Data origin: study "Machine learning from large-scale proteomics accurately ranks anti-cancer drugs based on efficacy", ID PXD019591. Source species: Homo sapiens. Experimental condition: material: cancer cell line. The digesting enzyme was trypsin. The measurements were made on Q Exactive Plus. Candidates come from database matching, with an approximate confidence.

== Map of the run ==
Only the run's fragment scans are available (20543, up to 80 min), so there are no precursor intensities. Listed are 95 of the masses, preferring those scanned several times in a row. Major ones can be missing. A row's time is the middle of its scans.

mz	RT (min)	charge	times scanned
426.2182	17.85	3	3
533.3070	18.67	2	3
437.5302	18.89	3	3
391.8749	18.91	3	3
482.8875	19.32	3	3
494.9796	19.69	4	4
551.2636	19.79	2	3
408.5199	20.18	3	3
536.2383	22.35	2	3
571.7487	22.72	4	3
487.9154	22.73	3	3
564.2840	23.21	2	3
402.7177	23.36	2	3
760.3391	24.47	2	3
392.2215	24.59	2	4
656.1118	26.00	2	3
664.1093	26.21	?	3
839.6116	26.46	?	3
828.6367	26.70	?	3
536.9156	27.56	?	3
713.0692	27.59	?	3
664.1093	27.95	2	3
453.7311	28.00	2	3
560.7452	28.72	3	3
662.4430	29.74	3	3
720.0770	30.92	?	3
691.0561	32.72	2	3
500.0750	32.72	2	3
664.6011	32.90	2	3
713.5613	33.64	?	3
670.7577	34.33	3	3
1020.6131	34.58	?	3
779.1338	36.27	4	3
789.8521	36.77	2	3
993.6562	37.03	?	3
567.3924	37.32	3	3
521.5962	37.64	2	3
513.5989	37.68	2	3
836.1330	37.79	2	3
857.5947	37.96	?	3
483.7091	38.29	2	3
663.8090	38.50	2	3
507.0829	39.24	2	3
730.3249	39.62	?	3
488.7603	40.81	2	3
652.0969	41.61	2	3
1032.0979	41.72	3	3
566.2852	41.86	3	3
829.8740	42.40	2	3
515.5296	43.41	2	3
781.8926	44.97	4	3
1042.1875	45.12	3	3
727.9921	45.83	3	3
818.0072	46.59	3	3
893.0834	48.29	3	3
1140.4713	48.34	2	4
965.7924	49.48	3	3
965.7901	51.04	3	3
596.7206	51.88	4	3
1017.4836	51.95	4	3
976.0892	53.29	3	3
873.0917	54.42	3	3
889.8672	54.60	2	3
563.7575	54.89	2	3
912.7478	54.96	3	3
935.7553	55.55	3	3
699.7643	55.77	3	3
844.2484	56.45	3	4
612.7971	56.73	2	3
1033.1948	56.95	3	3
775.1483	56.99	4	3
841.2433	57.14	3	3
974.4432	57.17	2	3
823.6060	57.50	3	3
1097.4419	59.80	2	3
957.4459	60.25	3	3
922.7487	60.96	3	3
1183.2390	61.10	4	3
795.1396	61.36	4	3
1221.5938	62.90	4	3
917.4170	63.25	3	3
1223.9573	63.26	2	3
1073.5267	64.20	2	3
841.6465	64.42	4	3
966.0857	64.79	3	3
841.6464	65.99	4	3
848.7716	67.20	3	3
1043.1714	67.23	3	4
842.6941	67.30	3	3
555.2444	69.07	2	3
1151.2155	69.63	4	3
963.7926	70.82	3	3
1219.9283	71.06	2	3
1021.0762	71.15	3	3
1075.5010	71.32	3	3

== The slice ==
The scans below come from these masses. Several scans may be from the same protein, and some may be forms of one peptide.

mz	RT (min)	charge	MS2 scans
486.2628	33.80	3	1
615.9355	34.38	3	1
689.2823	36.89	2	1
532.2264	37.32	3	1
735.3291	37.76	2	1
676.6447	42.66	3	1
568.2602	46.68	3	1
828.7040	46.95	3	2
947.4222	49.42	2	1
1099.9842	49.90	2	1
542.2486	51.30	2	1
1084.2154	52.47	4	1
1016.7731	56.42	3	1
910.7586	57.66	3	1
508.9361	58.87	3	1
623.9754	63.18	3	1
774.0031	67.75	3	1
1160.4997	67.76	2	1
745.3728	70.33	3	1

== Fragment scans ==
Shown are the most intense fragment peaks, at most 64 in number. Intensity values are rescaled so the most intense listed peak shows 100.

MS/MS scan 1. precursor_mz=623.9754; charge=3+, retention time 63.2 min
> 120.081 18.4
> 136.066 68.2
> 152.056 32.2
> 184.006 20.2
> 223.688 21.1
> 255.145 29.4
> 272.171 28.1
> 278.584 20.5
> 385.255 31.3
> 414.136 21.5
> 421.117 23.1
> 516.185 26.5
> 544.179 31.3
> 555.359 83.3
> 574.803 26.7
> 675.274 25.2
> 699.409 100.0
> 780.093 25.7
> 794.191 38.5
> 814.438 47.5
Fragment annotation: 272.171: y2 +PR | 385.255: y3 +L | 555.359: y5 +GL | 699.409: y7 +GS | 814.438: y8 +D | 675.274: b6 | 255.145: y2-NH3 | 544.179: b5-H2O
Call: EPS(ph)PALGPNLDGSGLLPR (high, 90%)
Source protein: E3 ubiquitin-protein ligase TRIM56 (TRIM56, Q9BRZ2)

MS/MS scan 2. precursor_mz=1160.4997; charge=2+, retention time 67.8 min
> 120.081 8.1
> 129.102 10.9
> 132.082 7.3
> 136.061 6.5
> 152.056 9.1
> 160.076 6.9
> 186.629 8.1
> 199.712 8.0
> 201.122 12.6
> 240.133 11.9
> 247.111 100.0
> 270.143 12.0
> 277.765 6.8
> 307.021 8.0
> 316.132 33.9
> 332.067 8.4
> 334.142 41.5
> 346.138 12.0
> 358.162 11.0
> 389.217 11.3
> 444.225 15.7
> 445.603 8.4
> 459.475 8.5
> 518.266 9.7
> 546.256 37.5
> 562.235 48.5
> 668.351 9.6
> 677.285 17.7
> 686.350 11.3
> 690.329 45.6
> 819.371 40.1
Fragment annotation: 247.111: y2 +PM | 334.142: y3 +S | 562.235: y5 +PM | 690.329: y6 +K | 819.371: y7 +E | 201.122: b2 +SL | 316.132: y3-H2O | 270.143: b3-H3PO4 | 546.256: b5-H3PO4 | 358.162: internal-DEL | 444.225: internal-KPMS | 120.081: imm(F)
Call: SLS(ph)FEMQQDELIEKPMSPM (high, 95%) or S(ph)LSFEMQQDELIEKPMSPM (very low, 5%)
The doubt is over which residue is modified.
Source protein: Influenza virus NS1A-binding protein (IVNS1ABP, Q9Y6Y0)

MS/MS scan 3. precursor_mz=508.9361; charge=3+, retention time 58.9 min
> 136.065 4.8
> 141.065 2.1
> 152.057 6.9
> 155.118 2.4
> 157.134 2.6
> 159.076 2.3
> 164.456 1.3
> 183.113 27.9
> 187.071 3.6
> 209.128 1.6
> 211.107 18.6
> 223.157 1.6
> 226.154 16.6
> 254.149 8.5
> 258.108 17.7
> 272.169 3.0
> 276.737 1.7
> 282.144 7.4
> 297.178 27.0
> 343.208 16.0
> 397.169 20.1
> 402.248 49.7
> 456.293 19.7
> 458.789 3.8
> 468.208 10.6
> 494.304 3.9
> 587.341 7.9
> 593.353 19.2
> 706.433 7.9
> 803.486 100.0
Fragment annotation: 272.169: y2 +PR | 343.208: y3 +A | 456.293: y4 +I | 593.353: y5 +H | 297.178: y5^2 | 706.433: y6 +L | 803.486: y7 +P | 402.248: y7^2 | 458.789: y8^2 +L | 494.304: y9^2 +A | 587.341: y11^2 +AD | 141.065: b2-H3PO4 | 254.149: b3-H3PO4 | 159.076: internal-AD-CO | 187.071: internal-AD | 258.108: internal-ADA
Call: AS(ph)LADALPLHIAPR (very high, 99%)
Source protein: E3 ubiquitin-protein ligase ZNRF1 (ZNRF1, Q8ND25)

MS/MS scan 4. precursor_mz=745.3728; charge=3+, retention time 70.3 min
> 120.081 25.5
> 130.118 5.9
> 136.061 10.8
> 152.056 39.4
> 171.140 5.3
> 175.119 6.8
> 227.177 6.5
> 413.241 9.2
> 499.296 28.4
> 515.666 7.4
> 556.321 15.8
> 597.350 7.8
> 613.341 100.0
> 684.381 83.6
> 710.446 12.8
Fragment annotation: 175.119: y1 +R | 499.296: y5 | 556.321: y6 +G | 613.341: y7 +G | 684.381: y8 +A | 227.177: b2 +LL | 710.446: b7 | 413.241: internal-LGLE
Call: LLGLELALSSDAES(ph)AAGGPAGVR (low, 40%) or LLGLELALS(ph)SDAESAAGGPAGVR (very low, 25%) or LLGLELALSS(ph)DAESAAGGPAGVR (very low, 25%)
The doubt is over which residue is modified.
Source protein: Microtubule cross-linking factor 2 (MTCL2, O94964)

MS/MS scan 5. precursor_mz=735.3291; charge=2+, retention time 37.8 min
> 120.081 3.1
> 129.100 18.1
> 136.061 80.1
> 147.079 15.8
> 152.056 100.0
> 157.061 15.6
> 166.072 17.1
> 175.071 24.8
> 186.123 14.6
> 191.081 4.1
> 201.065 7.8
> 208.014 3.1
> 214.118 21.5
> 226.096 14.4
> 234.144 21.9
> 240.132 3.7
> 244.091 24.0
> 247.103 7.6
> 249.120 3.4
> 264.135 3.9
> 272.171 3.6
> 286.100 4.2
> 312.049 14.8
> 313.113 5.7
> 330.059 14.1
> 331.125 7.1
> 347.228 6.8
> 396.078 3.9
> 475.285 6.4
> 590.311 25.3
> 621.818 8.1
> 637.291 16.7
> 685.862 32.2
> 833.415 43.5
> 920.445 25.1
Fragment annotation: 234.144: y2 +SK | 347.228: y3 +L | 475.285: y4 +Q | 590.311: y5 +D | 833.415: y7 +GW | 920.445: y8 +S | 175.071: b2 +SS | 129.100: y1-H2O | 157.061: b2-H2O | 244.091: b3-H2O | 331.125: b4-H2O
Call: SSSSSNSGWDQLSK (very high, 99%)
Source protein: RNA-binding motif, single-stranded-interacting protein 1 (RBMS1, P29558)

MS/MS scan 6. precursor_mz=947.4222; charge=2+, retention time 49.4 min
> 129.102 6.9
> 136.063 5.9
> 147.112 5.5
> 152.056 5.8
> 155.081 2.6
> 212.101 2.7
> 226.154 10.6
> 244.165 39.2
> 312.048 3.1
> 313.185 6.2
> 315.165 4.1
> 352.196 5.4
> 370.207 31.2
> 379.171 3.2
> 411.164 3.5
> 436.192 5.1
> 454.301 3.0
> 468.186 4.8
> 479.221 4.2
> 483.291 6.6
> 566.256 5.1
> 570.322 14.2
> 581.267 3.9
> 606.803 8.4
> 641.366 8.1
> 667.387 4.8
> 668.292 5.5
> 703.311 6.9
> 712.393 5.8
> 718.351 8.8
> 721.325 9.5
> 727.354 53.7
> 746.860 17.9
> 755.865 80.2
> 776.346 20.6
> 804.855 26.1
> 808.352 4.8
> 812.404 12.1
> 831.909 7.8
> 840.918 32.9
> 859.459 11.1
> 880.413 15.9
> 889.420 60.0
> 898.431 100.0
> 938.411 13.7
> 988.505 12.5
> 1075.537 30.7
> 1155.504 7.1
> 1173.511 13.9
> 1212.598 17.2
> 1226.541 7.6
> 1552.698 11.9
Fragment annotation: 147.112: y1 +K | 244.165: y2 +P | 411.164: y3 +S(ph) | 468.186: y4 +G | 581.267: y5 +I | 668.292: y6 +S | 479.221: y9^2 +FAA | 1173.511: y11 +SE | 776.346: y15^2 | 804.855: y16^2 +G | 721.325: b8 | 808.352: b9 +S | 1155.504: b12 +EFA | 1226.541: b13 +A | 129.102: y1-H2O | 226.154: y2-H2O | 313.185: y3-H3PO4 | 370.207: y4-H3PO4 | 483.291: y5-H3PO4 | 570.322: y6-H3PO4 | 641.366: y7-H3PO4 | 712.393: y8-H3PO4 | 859.459: y9-H3PO4 | 988.505: y10-H3PO4 | 1075.537: y11-H3PO4 | 1212.598: y12-H3PO4 | 606.803: y12-H3PO4^2 | 727.354: y15-H3PO4^2 | 755.865: y16-H3PO4^2 | 812.404: y17-H3PO4^2 | 840.918: y18-H3PO4^2 | 566.256: b7-H2O | 703.311: b8-H2O | 1552.698: b17-H3PO4 | 898.431: precursor-H3PO4^2 | 938.411: precursor-H2O^2 | 155.081: internal-GP | 212.101: internal-GPG | 379.171: internal-PGSH
Call: N(deam)GIGPGSHSEFAASIGS(ph)PK (high, 90%)
Source protein: Protein bicaudal C homolog 1 (BICC1, Q9H694)

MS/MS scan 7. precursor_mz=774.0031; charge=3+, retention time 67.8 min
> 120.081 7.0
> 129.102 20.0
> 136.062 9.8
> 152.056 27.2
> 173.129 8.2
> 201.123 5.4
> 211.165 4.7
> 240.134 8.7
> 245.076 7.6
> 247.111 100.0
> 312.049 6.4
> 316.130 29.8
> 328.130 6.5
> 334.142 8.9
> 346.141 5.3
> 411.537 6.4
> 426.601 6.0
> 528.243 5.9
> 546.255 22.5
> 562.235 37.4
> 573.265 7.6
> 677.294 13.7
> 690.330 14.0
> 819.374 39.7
Same neutral mass as scan 2, in a different charge state and at about the same time. The peaks in common include scan 2's b2, y2, y3, y5, y6 and y7.
Fragment annotation: 247.111: y2 +PM | 334.142: y3 +S | 562.235: y5 +PM | 690.330: y6 +K | 819.374: y7 +E | 201.123: b2 +SL | 316.130: y3-H2O | 546.255: b5-H3PO4 | 677.294: b6-H3PO4 | 173.129: a2 | 245.076: internal-DE | 120.081: imm(F)
Call: SLS(ph)FEMQQDELIEKPMSPM (moderate, 75%) or S(ph)LSFEMQQDELIEKPMSPM (very low, 15%)
The doubt is over which residue is modified.
Source protein: Influenza virus NS1A-binding protein (IVNS1ABP, Q9Y6Y0)

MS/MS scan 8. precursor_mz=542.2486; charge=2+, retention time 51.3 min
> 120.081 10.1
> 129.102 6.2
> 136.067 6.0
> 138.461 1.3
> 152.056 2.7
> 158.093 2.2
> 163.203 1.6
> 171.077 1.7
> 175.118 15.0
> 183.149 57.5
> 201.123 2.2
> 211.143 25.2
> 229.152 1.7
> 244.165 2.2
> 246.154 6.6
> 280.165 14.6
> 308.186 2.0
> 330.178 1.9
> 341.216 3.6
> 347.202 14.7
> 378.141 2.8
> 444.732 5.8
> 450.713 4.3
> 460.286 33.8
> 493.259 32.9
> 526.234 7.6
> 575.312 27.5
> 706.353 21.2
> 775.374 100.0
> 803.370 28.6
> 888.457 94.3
Fragment annotation: 175.118: y1 +R | 246.154: y2 +A | 347.202: y3 +T | 460.286: y4 +L | 575.312: y5 +D | 706.353: y6 +M | 211.143: b2 +PL | 378.141: b3 +S(ph) | 158.093: y1-NH3 | 330.178: y3-NH3 | 775.374: y7-H3PO4 | 888.457: y8-H3PO4 | 444.732: y8-H3PO4^2 | 280.165: b3-H3PO4 | 526.234: b5-H3PO4 | 183.149: a2 | 493.259: precursor-H3PO4^2
Call: PLS(ph)MDLTAR (very high, 99%)
Source protein: Uncharacterized protein KIAA1671 (KIAA1671, Q9BY89)

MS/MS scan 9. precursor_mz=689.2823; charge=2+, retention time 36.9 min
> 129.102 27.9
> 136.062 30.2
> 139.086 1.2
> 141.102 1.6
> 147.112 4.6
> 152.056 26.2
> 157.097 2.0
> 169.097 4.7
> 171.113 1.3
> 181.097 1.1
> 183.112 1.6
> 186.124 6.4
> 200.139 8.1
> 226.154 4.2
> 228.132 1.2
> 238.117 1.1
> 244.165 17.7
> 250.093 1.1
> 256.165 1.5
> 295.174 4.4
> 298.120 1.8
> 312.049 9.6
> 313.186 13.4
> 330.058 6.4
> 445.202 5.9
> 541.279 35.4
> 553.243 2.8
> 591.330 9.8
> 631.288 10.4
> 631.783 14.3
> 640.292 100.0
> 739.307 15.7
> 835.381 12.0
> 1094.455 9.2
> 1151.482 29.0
Fragment annotation: 147.112: y1 +K | 244.165: y2 +P | 186.124: b2 +KG | 445.202: b5 +SGD | 739.307: b7 +YM | 129.102: y1-H2O | 226.154: y2-H2O | 313.186: y3-H3PO4 | 541.279: y5-H3PO4 | 835.381: y7-H3PO4 | 1094.455: y10-H3PO4 | 1151.482: y11-H3PO4 | 169.097: b2-NH3 | 640.292: precursor-H3PO4^2
Call: KGSGDYMPMS(ph)PK (very high, 99%)
Source protein: Insulin receptor substrate 1 (IRS1, P35568)

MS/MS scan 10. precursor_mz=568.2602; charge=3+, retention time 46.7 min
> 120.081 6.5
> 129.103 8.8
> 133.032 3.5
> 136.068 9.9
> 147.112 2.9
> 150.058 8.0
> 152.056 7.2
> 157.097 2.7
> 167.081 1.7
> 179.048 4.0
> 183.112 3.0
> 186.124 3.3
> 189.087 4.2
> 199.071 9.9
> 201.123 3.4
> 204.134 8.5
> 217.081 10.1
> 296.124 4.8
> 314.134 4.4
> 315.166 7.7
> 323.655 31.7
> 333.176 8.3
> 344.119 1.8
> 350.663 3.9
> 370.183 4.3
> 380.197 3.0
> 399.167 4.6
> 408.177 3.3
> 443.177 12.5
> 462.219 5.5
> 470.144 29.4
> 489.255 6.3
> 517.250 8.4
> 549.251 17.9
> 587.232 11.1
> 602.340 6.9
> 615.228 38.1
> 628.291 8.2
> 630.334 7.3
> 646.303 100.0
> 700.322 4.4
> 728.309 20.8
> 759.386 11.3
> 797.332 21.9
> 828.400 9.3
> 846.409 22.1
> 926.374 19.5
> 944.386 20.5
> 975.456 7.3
Fragment annotation: 147.112: y1 +K | 204.134: y2 +G | 333.176: y3 +E | 462.219: y4 +E | 549.251: y5 +S | 646.303: y6 +P | 323.655: y6^2 | 759.386: y7 +L | 380.197: y7^2 | 975.456: y9 +SE | 615.228: b5 | 728.309: b6 +I | 408.177: b7^2 +S | 944.386: b8 +E | 129.103: y1-H2O | 186.124: y2-H2O | 315.166: y3-H2O | 628.291: y6-H2O | 370.183: b4-H3PO4 | 517.250: b5-H3PO4 | 630.334: b6-H3PO4 | 797.332: b7-H2O | 399.167: b7-H2O^2 | 846.409: b8-H3PO4 | 926.374: b8-H2O | 587.232: a5 | 183.112: internal-IS-H2O | 189.087: internal-SE-CO | 199.071: internal-SE-H2O | 201.123: internal-IS | 217.081: internal-SE | 296.124: internal-PSE-H2O | 314.134: internal-PSE | 443.177: internal-PSEE | 120.081: imm(F)
Call: RSS(ph)GFISELPSEEGK (low, 50%) or RS(ph)SGFISELPSEEGK (low, 45%)
The doubt is over which residue is modified.
Source protein: F-actin-uncapping protein LRRC16A (CARMIL1, Q5VZK9)

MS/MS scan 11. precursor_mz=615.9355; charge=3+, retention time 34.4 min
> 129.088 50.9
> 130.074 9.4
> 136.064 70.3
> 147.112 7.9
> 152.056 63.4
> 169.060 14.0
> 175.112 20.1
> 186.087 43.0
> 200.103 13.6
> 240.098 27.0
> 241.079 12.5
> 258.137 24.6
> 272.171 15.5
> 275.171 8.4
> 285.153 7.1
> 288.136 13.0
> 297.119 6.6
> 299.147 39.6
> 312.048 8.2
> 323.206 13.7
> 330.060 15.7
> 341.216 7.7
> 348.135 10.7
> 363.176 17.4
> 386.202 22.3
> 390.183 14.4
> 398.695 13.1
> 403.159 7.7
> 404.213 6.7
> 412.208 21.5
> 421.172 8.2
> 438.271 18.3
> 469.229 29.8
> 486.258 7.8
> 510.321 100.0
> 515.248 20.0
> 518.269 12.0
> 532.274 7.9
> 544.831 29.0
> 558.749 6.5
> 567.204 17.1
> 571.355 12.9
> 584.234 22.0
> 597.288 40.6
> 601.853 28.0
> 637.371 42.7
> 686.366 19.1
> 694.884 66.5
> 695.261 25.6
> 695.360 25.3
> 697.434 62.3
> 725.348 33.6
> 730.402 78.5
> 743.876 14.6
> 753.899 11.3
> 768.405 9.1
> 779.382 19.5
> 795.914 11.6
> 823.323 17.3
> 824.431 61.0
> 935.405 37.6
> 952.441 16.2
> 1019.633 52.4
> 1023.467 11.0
Fragment annotation: 147.112: y1 +K | 275.171: y2 +Q | 404.213: y3 +E | 532.274: y4 +Q | 952.441: y7 +QEY | 1023.467: y8 +A | 567.204: b4 | 695.261: b5 +Q | 348.135: b5^2 | 823.323: b6 +Q | 386.202: y3-H2O | 515.248: y4-NH3 | 935.405: y7-NH3 | 412.208: b3-H3PO4 | 469.229: b4-H3PO4 | 597.288: b5-H3PO4 | 299.147: b5-H3PO4^2 | 725.348: b6-H3PO4 | 363.176: b6-H3PO4^2 | 403.159: b6-H2O^2 | 398.695: b7-H3PO4^2 | 421.172: internal-QEY
Call: RS(ph)WGQQAQEYQEQK (very high, 99%)
Source protein: F-actin-uncapping protein LRRC16A (CARMIL1, Q5VZK9)

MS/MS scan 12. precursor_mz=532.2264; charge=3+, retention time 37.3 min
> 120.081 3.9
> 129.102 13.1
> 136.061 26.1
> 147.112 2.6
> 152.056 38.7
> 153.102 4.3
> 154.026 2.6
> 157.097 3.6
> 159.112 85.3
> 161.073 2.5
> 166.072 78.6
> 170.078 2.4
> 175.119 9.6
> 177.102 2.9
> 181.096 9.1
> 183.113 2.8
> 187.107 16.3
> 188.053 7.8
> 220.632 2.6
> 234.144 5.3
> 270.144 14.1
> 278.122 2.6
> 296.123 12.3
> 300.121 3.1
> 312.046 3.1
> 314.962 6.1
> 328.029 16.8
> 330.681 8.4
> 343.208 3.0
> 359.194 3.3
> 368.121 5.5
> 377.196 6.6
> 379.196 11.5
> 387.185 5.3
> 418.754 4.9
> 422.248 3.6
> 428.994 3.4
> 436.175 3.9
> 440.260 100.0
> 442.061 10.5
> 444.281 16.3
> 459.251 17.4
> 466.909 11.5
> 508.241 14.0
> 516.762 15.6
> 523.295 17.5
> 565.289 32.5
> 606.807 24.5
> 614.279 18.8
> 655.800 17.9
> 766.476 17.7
Fragment annotation: 175.119: y1 +R | 343.208: y3 +PA | 440.260: y4 +P | 220.632: y4^2 | 508.241: y9^2 | 614.279: y11^2 +PD | 187.107: b2 +SV | 368.121: b3 +T(ph) | 422.248: y4-H2O | 523.295: y5-H3PO4 | 330.681: y6-H3PO4^2 | 359.194: y7-H3PO4^2 | 459.251: y9-H3PO4^2 | 516.762: y10-H3PO4^2 | 565.289: y11-H3PO4^2 | 655.800: y12-H3PO4^2 | 270.144: b3-H3PO4 | 159.112: a2 | 300.121: internal-PDS
Call: SVT(ph)PDSLGHT(ph)PPAR (very high, 98%)
Source protein: Insulin receptor substrate 1 (IRS1, P35568)

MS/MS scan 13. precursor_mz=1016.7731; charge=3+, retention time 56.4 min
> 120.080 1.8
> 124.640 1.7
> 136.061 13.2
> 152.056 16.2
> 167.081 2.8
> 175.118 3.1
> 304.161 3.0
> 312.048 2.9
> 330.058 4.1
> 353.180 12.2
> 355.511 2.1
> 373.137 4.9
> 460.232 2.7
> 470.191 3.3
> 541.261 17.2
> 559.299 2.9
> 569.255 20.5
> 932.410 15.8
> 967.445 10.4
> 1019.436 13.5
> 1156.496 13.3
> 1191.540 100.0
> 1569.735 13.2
Fragment annotation: 175.118: y1 +R | 304.161: y2 +E | 932.410: y7 | 1019.436: y8 +S | 1156.496: y9 +H | 1569.735: y14 | 1191.540: y22^2 | 373.137: b4-H3PO4 | 470.191: b5-H3PO4 | 569.255: b6-H3PO4
Call: STDS(ph)PVPGSEDDLVAGATLHSPEWSEER (moderate, 70%) or S(ph)TDSPVPGSEDDLVAGATLHSPEWSEER (very low, 10%) or ST(ph)DSPVPGSEDDLVAGATLHSPEWSEER (very low, 5%)
The doubt is over which residue is modified.
Source protein: Protein bicaudal C homolog 1 (BICC1, Q9H694)

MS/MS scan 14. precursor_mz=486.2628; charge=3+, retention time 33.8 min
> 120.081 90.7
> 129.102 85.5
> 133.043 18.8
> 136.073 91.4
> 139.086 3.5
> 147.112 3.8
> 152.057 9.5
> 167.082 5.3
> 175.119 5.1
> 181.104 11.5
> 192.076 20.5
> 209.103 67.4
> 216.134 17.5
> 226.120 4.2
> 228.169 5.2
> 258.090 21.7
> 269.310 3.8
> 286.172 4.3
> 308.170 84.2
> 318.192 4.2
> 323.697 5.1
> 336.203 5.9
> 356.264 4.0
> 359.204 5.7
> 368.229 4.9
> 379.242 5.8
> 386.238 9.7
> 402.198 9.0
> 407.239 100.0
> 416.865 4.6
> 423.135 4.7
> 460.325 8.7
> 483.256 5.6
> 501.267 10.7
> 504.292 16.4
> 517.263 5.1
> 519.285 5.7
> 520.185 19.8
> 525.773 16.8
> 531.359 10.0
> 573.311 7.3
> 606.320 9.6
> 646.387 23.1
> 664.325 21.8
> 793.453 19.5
Fragment annotation: none made
Call: unassigned

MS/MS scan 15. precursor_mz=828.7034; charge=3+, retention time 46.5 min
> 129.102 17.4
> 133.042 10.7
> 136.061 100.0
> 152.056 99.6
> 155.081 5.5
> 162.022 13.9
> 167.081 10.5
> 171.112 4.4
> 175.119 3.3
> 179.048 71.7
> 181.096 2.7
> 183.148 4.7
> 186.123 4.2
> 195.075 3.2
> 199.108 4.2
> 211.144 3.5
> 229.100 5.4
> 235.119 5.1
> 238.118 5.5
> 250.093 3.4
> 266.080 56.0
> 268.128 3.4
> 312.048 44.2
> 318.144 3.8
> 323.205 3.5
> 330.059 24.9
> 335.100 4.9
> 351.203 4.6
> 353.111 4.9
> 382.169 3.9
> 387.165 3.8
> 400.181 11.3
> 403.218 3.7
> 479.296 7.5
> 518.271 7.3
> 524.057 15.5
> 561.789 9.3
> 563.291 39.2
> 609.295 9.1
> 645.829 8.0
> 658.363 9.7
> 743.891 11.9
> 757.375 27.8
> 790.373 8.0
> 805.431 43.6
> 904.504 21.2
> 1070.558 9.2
Fragment annotation: 175.119: y1 +R | 563.291: y5 | 805.431: y8 +GGK | 403.218: y8^2 | 904.504: y9 +V | 518.271: y10^2 +M | 561.789: y11^2 +S | 645.829: y13^2 +PA | 757.375: b7-H3PO4
Call: S(ph)RTESITATS(ph)PASMVGGKPGSFR (very low, 30%) or SRTES(ph)ITATS(ph)PASMVGGKPGSFR (very low, 20%) or SRT(ph)ESITATS(ph)PASMVGGKPGSFR (very low, 10%) or SRTESIT(ph)ATS(ph)PASMVGGKPGSFR (very low, 10%)
The doubt is over which residue is modified.
Source protein: Insulin receptor substrate 1 (IRS1, P35568), if the peptide is right

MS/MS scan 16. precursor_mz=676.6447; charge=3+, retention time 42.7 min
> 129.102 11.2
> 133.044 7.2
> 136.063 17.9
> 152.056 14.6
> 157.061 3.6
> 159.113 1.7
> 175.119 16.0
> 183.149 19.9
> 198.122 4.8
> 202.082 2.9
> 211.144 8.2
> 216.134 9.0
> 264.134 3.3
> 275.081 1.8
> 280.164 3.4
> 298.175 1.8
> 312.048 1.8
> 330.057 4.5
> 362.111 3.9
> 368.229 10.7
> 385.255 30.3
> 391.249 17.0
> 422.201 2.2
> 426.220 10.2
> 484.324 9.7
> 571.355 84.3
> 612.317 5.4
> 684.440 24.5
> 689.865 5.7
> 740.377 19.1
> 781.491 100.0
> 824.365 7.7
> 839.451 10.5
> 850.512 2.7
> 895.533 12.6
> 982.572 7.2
Fragment annotation: 175.119: y1 +R | 385.255: y3 +PL | 484.324: y4 +V | 571.355: y5 +S | 684.440: y6 +I | 781.491: y7 +P | 391.249: y7^2 | 895.533: y8 +N | 982.572: y9 +S | 216.134: b2 +SK | 368.229: y3-NH3 | 198.122: b2-H2O | 183.149: internal-PI-CO | 202.082: internal-SN | 211.144: internal-PI | 275.081: internal-NC(cam) | 280.164: internal-PIS-H2O | 298.175: internal-PIS | 362.111: internal-NC(cam)S | 133.044: imm(C(cam))
Call: SKSQSSS(ph)NC(cam)SNPISVPLR (very low, 25%) or SKSQS(ph)SSNC(cam)SNPISVPLR (very low, 25%) or SKS(ph)QSSSNC(cam)SNPISVPLR (very low, 20%) or SKSQSS(ph)SNC(cam)SNPISVPLR (very low, 20%)
The doubt is over which residue is modified.
Source protein: Insulin receptor substrate 1 (IRS1, P35568)

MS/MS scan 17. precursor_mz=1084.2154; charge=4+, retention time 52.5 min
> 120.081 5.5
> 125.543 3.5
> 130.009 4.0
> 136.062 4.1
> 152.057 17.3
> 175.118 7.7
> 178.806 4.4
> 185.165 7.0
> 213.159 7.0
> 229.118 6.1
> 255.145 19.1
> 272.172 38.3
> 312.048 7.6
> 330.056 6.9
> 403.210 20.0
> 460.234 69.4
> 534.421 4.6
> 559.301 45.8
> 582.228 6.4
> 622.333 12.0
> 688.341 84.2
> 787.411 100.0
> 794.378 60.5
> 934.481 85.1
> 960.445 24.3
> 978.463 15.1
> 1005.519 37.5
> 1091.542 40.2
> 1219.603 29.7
Fragment annotation: 175.118: y1 +R | 272.172: y2 +P | 403.210: y3 +M | 460.234: y4 +G | 559.301: y5 +V | 688.341: y6 +E | 787.411: y7 +V | 934.481: y8 +F | 1005.519: y9 +A | 213.159: b2 +VL | 622.333: b6 | 794.378: b8 +GD | 978.463: b10 +PS | 1091.542: b11 +I | 1219.603: b12 +Q | 255.145: y2-NH3 | 960.445: b10-H2O | 185.165: a2 | 229.118: internal-VE | 120.081: imm(F)
Call: VLSANHGDPSIQTSGSEQTS(ph)PKSS(ph)PTEGC(cam)NDAFVEVGMPR (very low, 25%) or VLSANHGDPSIQTS(ph)GSEQTSPKSS(ph)PTEGC(cam)NDAFVEVGMPR (very low, 5%) or VLSANHGDPSIQTSGSEQTS(ph)PKS(ph)SPTEGC(cam)NDAFVEVGMPR (very low, 5%) or VLSANHGDPSIQTS(ph)GSEQTS(ph)PKSSPTEGC(cam)NDAFVEVGMPR (very low, 5%)
The doubt is over which residue is modified.
Source protein: Protein bicaudal C homolog 1 (BICC1, Q9H694), if the peptide is right

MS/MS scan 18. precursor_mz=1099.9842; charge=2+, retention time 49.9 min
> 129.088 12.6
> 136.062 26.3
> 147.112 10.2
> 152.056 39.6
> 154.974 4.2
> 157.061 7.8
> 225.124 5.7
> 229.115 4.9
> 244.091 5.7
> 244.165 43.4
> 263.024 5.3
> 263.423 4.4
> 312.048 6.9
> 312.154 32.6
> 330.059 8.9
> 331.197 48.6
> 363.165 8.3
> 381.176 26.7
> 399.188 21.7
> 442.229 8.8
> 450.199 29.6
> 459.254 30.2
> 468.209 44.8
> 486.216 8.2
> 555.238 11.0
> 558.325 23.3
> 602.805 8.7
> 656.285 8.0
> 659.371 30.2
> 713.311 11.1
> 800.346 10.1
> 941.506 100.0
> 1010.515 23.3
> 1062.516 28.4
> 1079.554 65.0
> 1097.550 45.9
Fragment annotation: 147.112: y1 +K | 244.165: y2 +P | 331.197: y3 +S | 459.254: y4 +Q | 558.325: y5 +V | 659.371: y6 +T | 941.506: y9 +PNA | 225.124: b2 +(pyro)-QI | 312.154: b3 +S | 399.188: b4 +S | 486.216: b5 +S | 442.229: y4-NH3 | 1010.515: y10-H3PO4 | 1097.550: y11-H3PO4 | 381.176: b4-H2O | 468.209: b5-H2O | 555.238: b6-H2O | 656.285: b7-H2O | 713.311: b8-H2O
Call: (pyro)-QISSSSTGC(cam)LSS(ph)PNATVQSPK (high, 95%)
Source protein: Influenza virus NS1A-binding protein (IVNS1ABP, Q9Y6Y0)

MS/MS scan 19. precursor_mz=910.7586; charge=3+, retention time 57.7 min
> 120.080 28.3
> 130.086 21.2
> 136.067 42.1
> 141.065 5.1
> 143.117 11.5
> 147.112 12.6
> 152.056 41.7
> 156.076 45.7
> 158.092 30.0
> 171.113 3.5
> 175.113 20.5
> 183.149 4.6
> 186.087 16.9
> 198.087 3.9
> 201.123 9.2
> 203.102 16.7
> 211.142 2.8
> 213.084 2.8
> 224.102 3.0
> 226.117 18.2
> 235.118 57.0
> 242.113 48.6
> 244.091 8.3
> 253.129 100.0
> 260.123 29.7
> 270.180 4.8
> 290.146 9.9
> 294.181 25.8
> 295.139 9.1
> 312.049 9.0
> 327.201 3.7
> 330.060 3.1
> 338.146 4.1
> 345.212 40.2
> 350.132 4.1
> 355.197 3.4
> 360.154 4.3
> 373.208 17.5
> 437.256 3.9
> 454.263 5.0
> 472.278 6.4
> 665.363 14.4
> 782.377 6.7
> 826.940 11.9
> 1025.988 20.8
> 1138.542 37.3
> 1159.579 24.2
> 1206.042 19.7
Fragment annotation: none made
Call: unidentified

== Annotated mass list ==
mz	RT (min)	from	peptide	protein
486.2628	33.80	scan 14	unknown	-
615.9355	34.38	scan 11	RS(ph)WGQQAQEYQEQK	CARMIL1
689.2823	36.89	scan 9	KGSGDYMPMS(ph)PK	IRS1
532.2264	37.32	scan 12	SVT(ph)PDSLGHT(ph)PPAR	IRS1
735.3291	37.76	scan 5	SSSSSNSGWDQLSK	RBMS1
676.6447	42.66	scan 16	SKSQSSS(ph)NC(cam)SNPISVPLR (site uncertain)	IRS1
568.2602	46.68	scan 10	RSS(ph)GFISELPSEEGK (site uncertain)	CARMIL1
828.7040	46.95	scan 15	S(ph)RTESITATS(ph)PASMVGGKPGSFR (only a guess)	IRS1, if the peptide is right
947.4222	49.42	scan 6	N(deam)GIGPGSHSEFAASIGS(ph)PK	BICC1
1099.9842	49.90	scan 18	(pyro)-QISSSSTGC(cam)LSS(ph)PNATVQSPK	IVNS1ABP
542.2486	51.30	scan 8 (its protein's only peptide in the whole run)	PLS(ph)MDLTAR	KIAA1671 (rests on one peptide)
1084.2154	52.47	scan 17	VLSANHGDPSIQTSGSEQTS(ph)PKSS(ph)PTEGC(cam)NDAFVEVGMPR (only a guess)	BICC1, if the peptide is right
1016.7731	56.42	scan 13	STDS(ph)PVPGSEDDLVAGATLHSPEWSEER (site uncertain)	BICC1
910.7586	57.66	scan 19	unknown	-
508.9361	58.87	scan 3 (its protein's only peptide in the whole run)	AS(ph)LADALPLHIAPR	ZNRF1 (rests on one peptide)
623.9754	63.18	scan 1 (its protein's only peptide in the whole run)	EPS(ph)PALGPNLDGSGLLPR	TRIM56 (rests on one peptide)
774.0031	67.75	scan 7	SLS(ph)FEMQQDELIEKPMSPM (site uncertain)	IVNS1ABP
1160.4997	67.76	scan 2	SLS(ph)FEMQQDELIEKPMSPM (site uncertain)	IVNS1ABP
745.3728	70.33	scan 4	LLGLELALSSDAES(ph)AAGGPAGVR (site uncertain)	MTCL2

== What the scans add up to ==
- Scans 2, 7 and 18: 2 peptides of Influenza virus NS1A-binding protein (IVNS1ABP, Q9Y6Y0). These scans cover residues 266-286 and 336-354 of its 642 residues.
- Scans 6 and 13: 2 peptides of Protein bicaudal C homolog 1 (BICC1, Q9H694). These scans cover residues 23-50 and 820-838 of its 974 residues. Scan 17 may belong here too.
- Scans 9, 12 and 16: 3 peptides of Insulin receptor substrate 1 (IRS1, P35568). These scans cover residues 268-285, 444-457 and 627-638 of its 1242 residues. Scan 15 may belong here too.
- Scans 10 and 11: 2 peptides of F-actin-uncapping protein LRRC16A (CARMIL1, Q5VZK9). These scans cover residues 966-980 and 1330-1343 of its 1371 residues.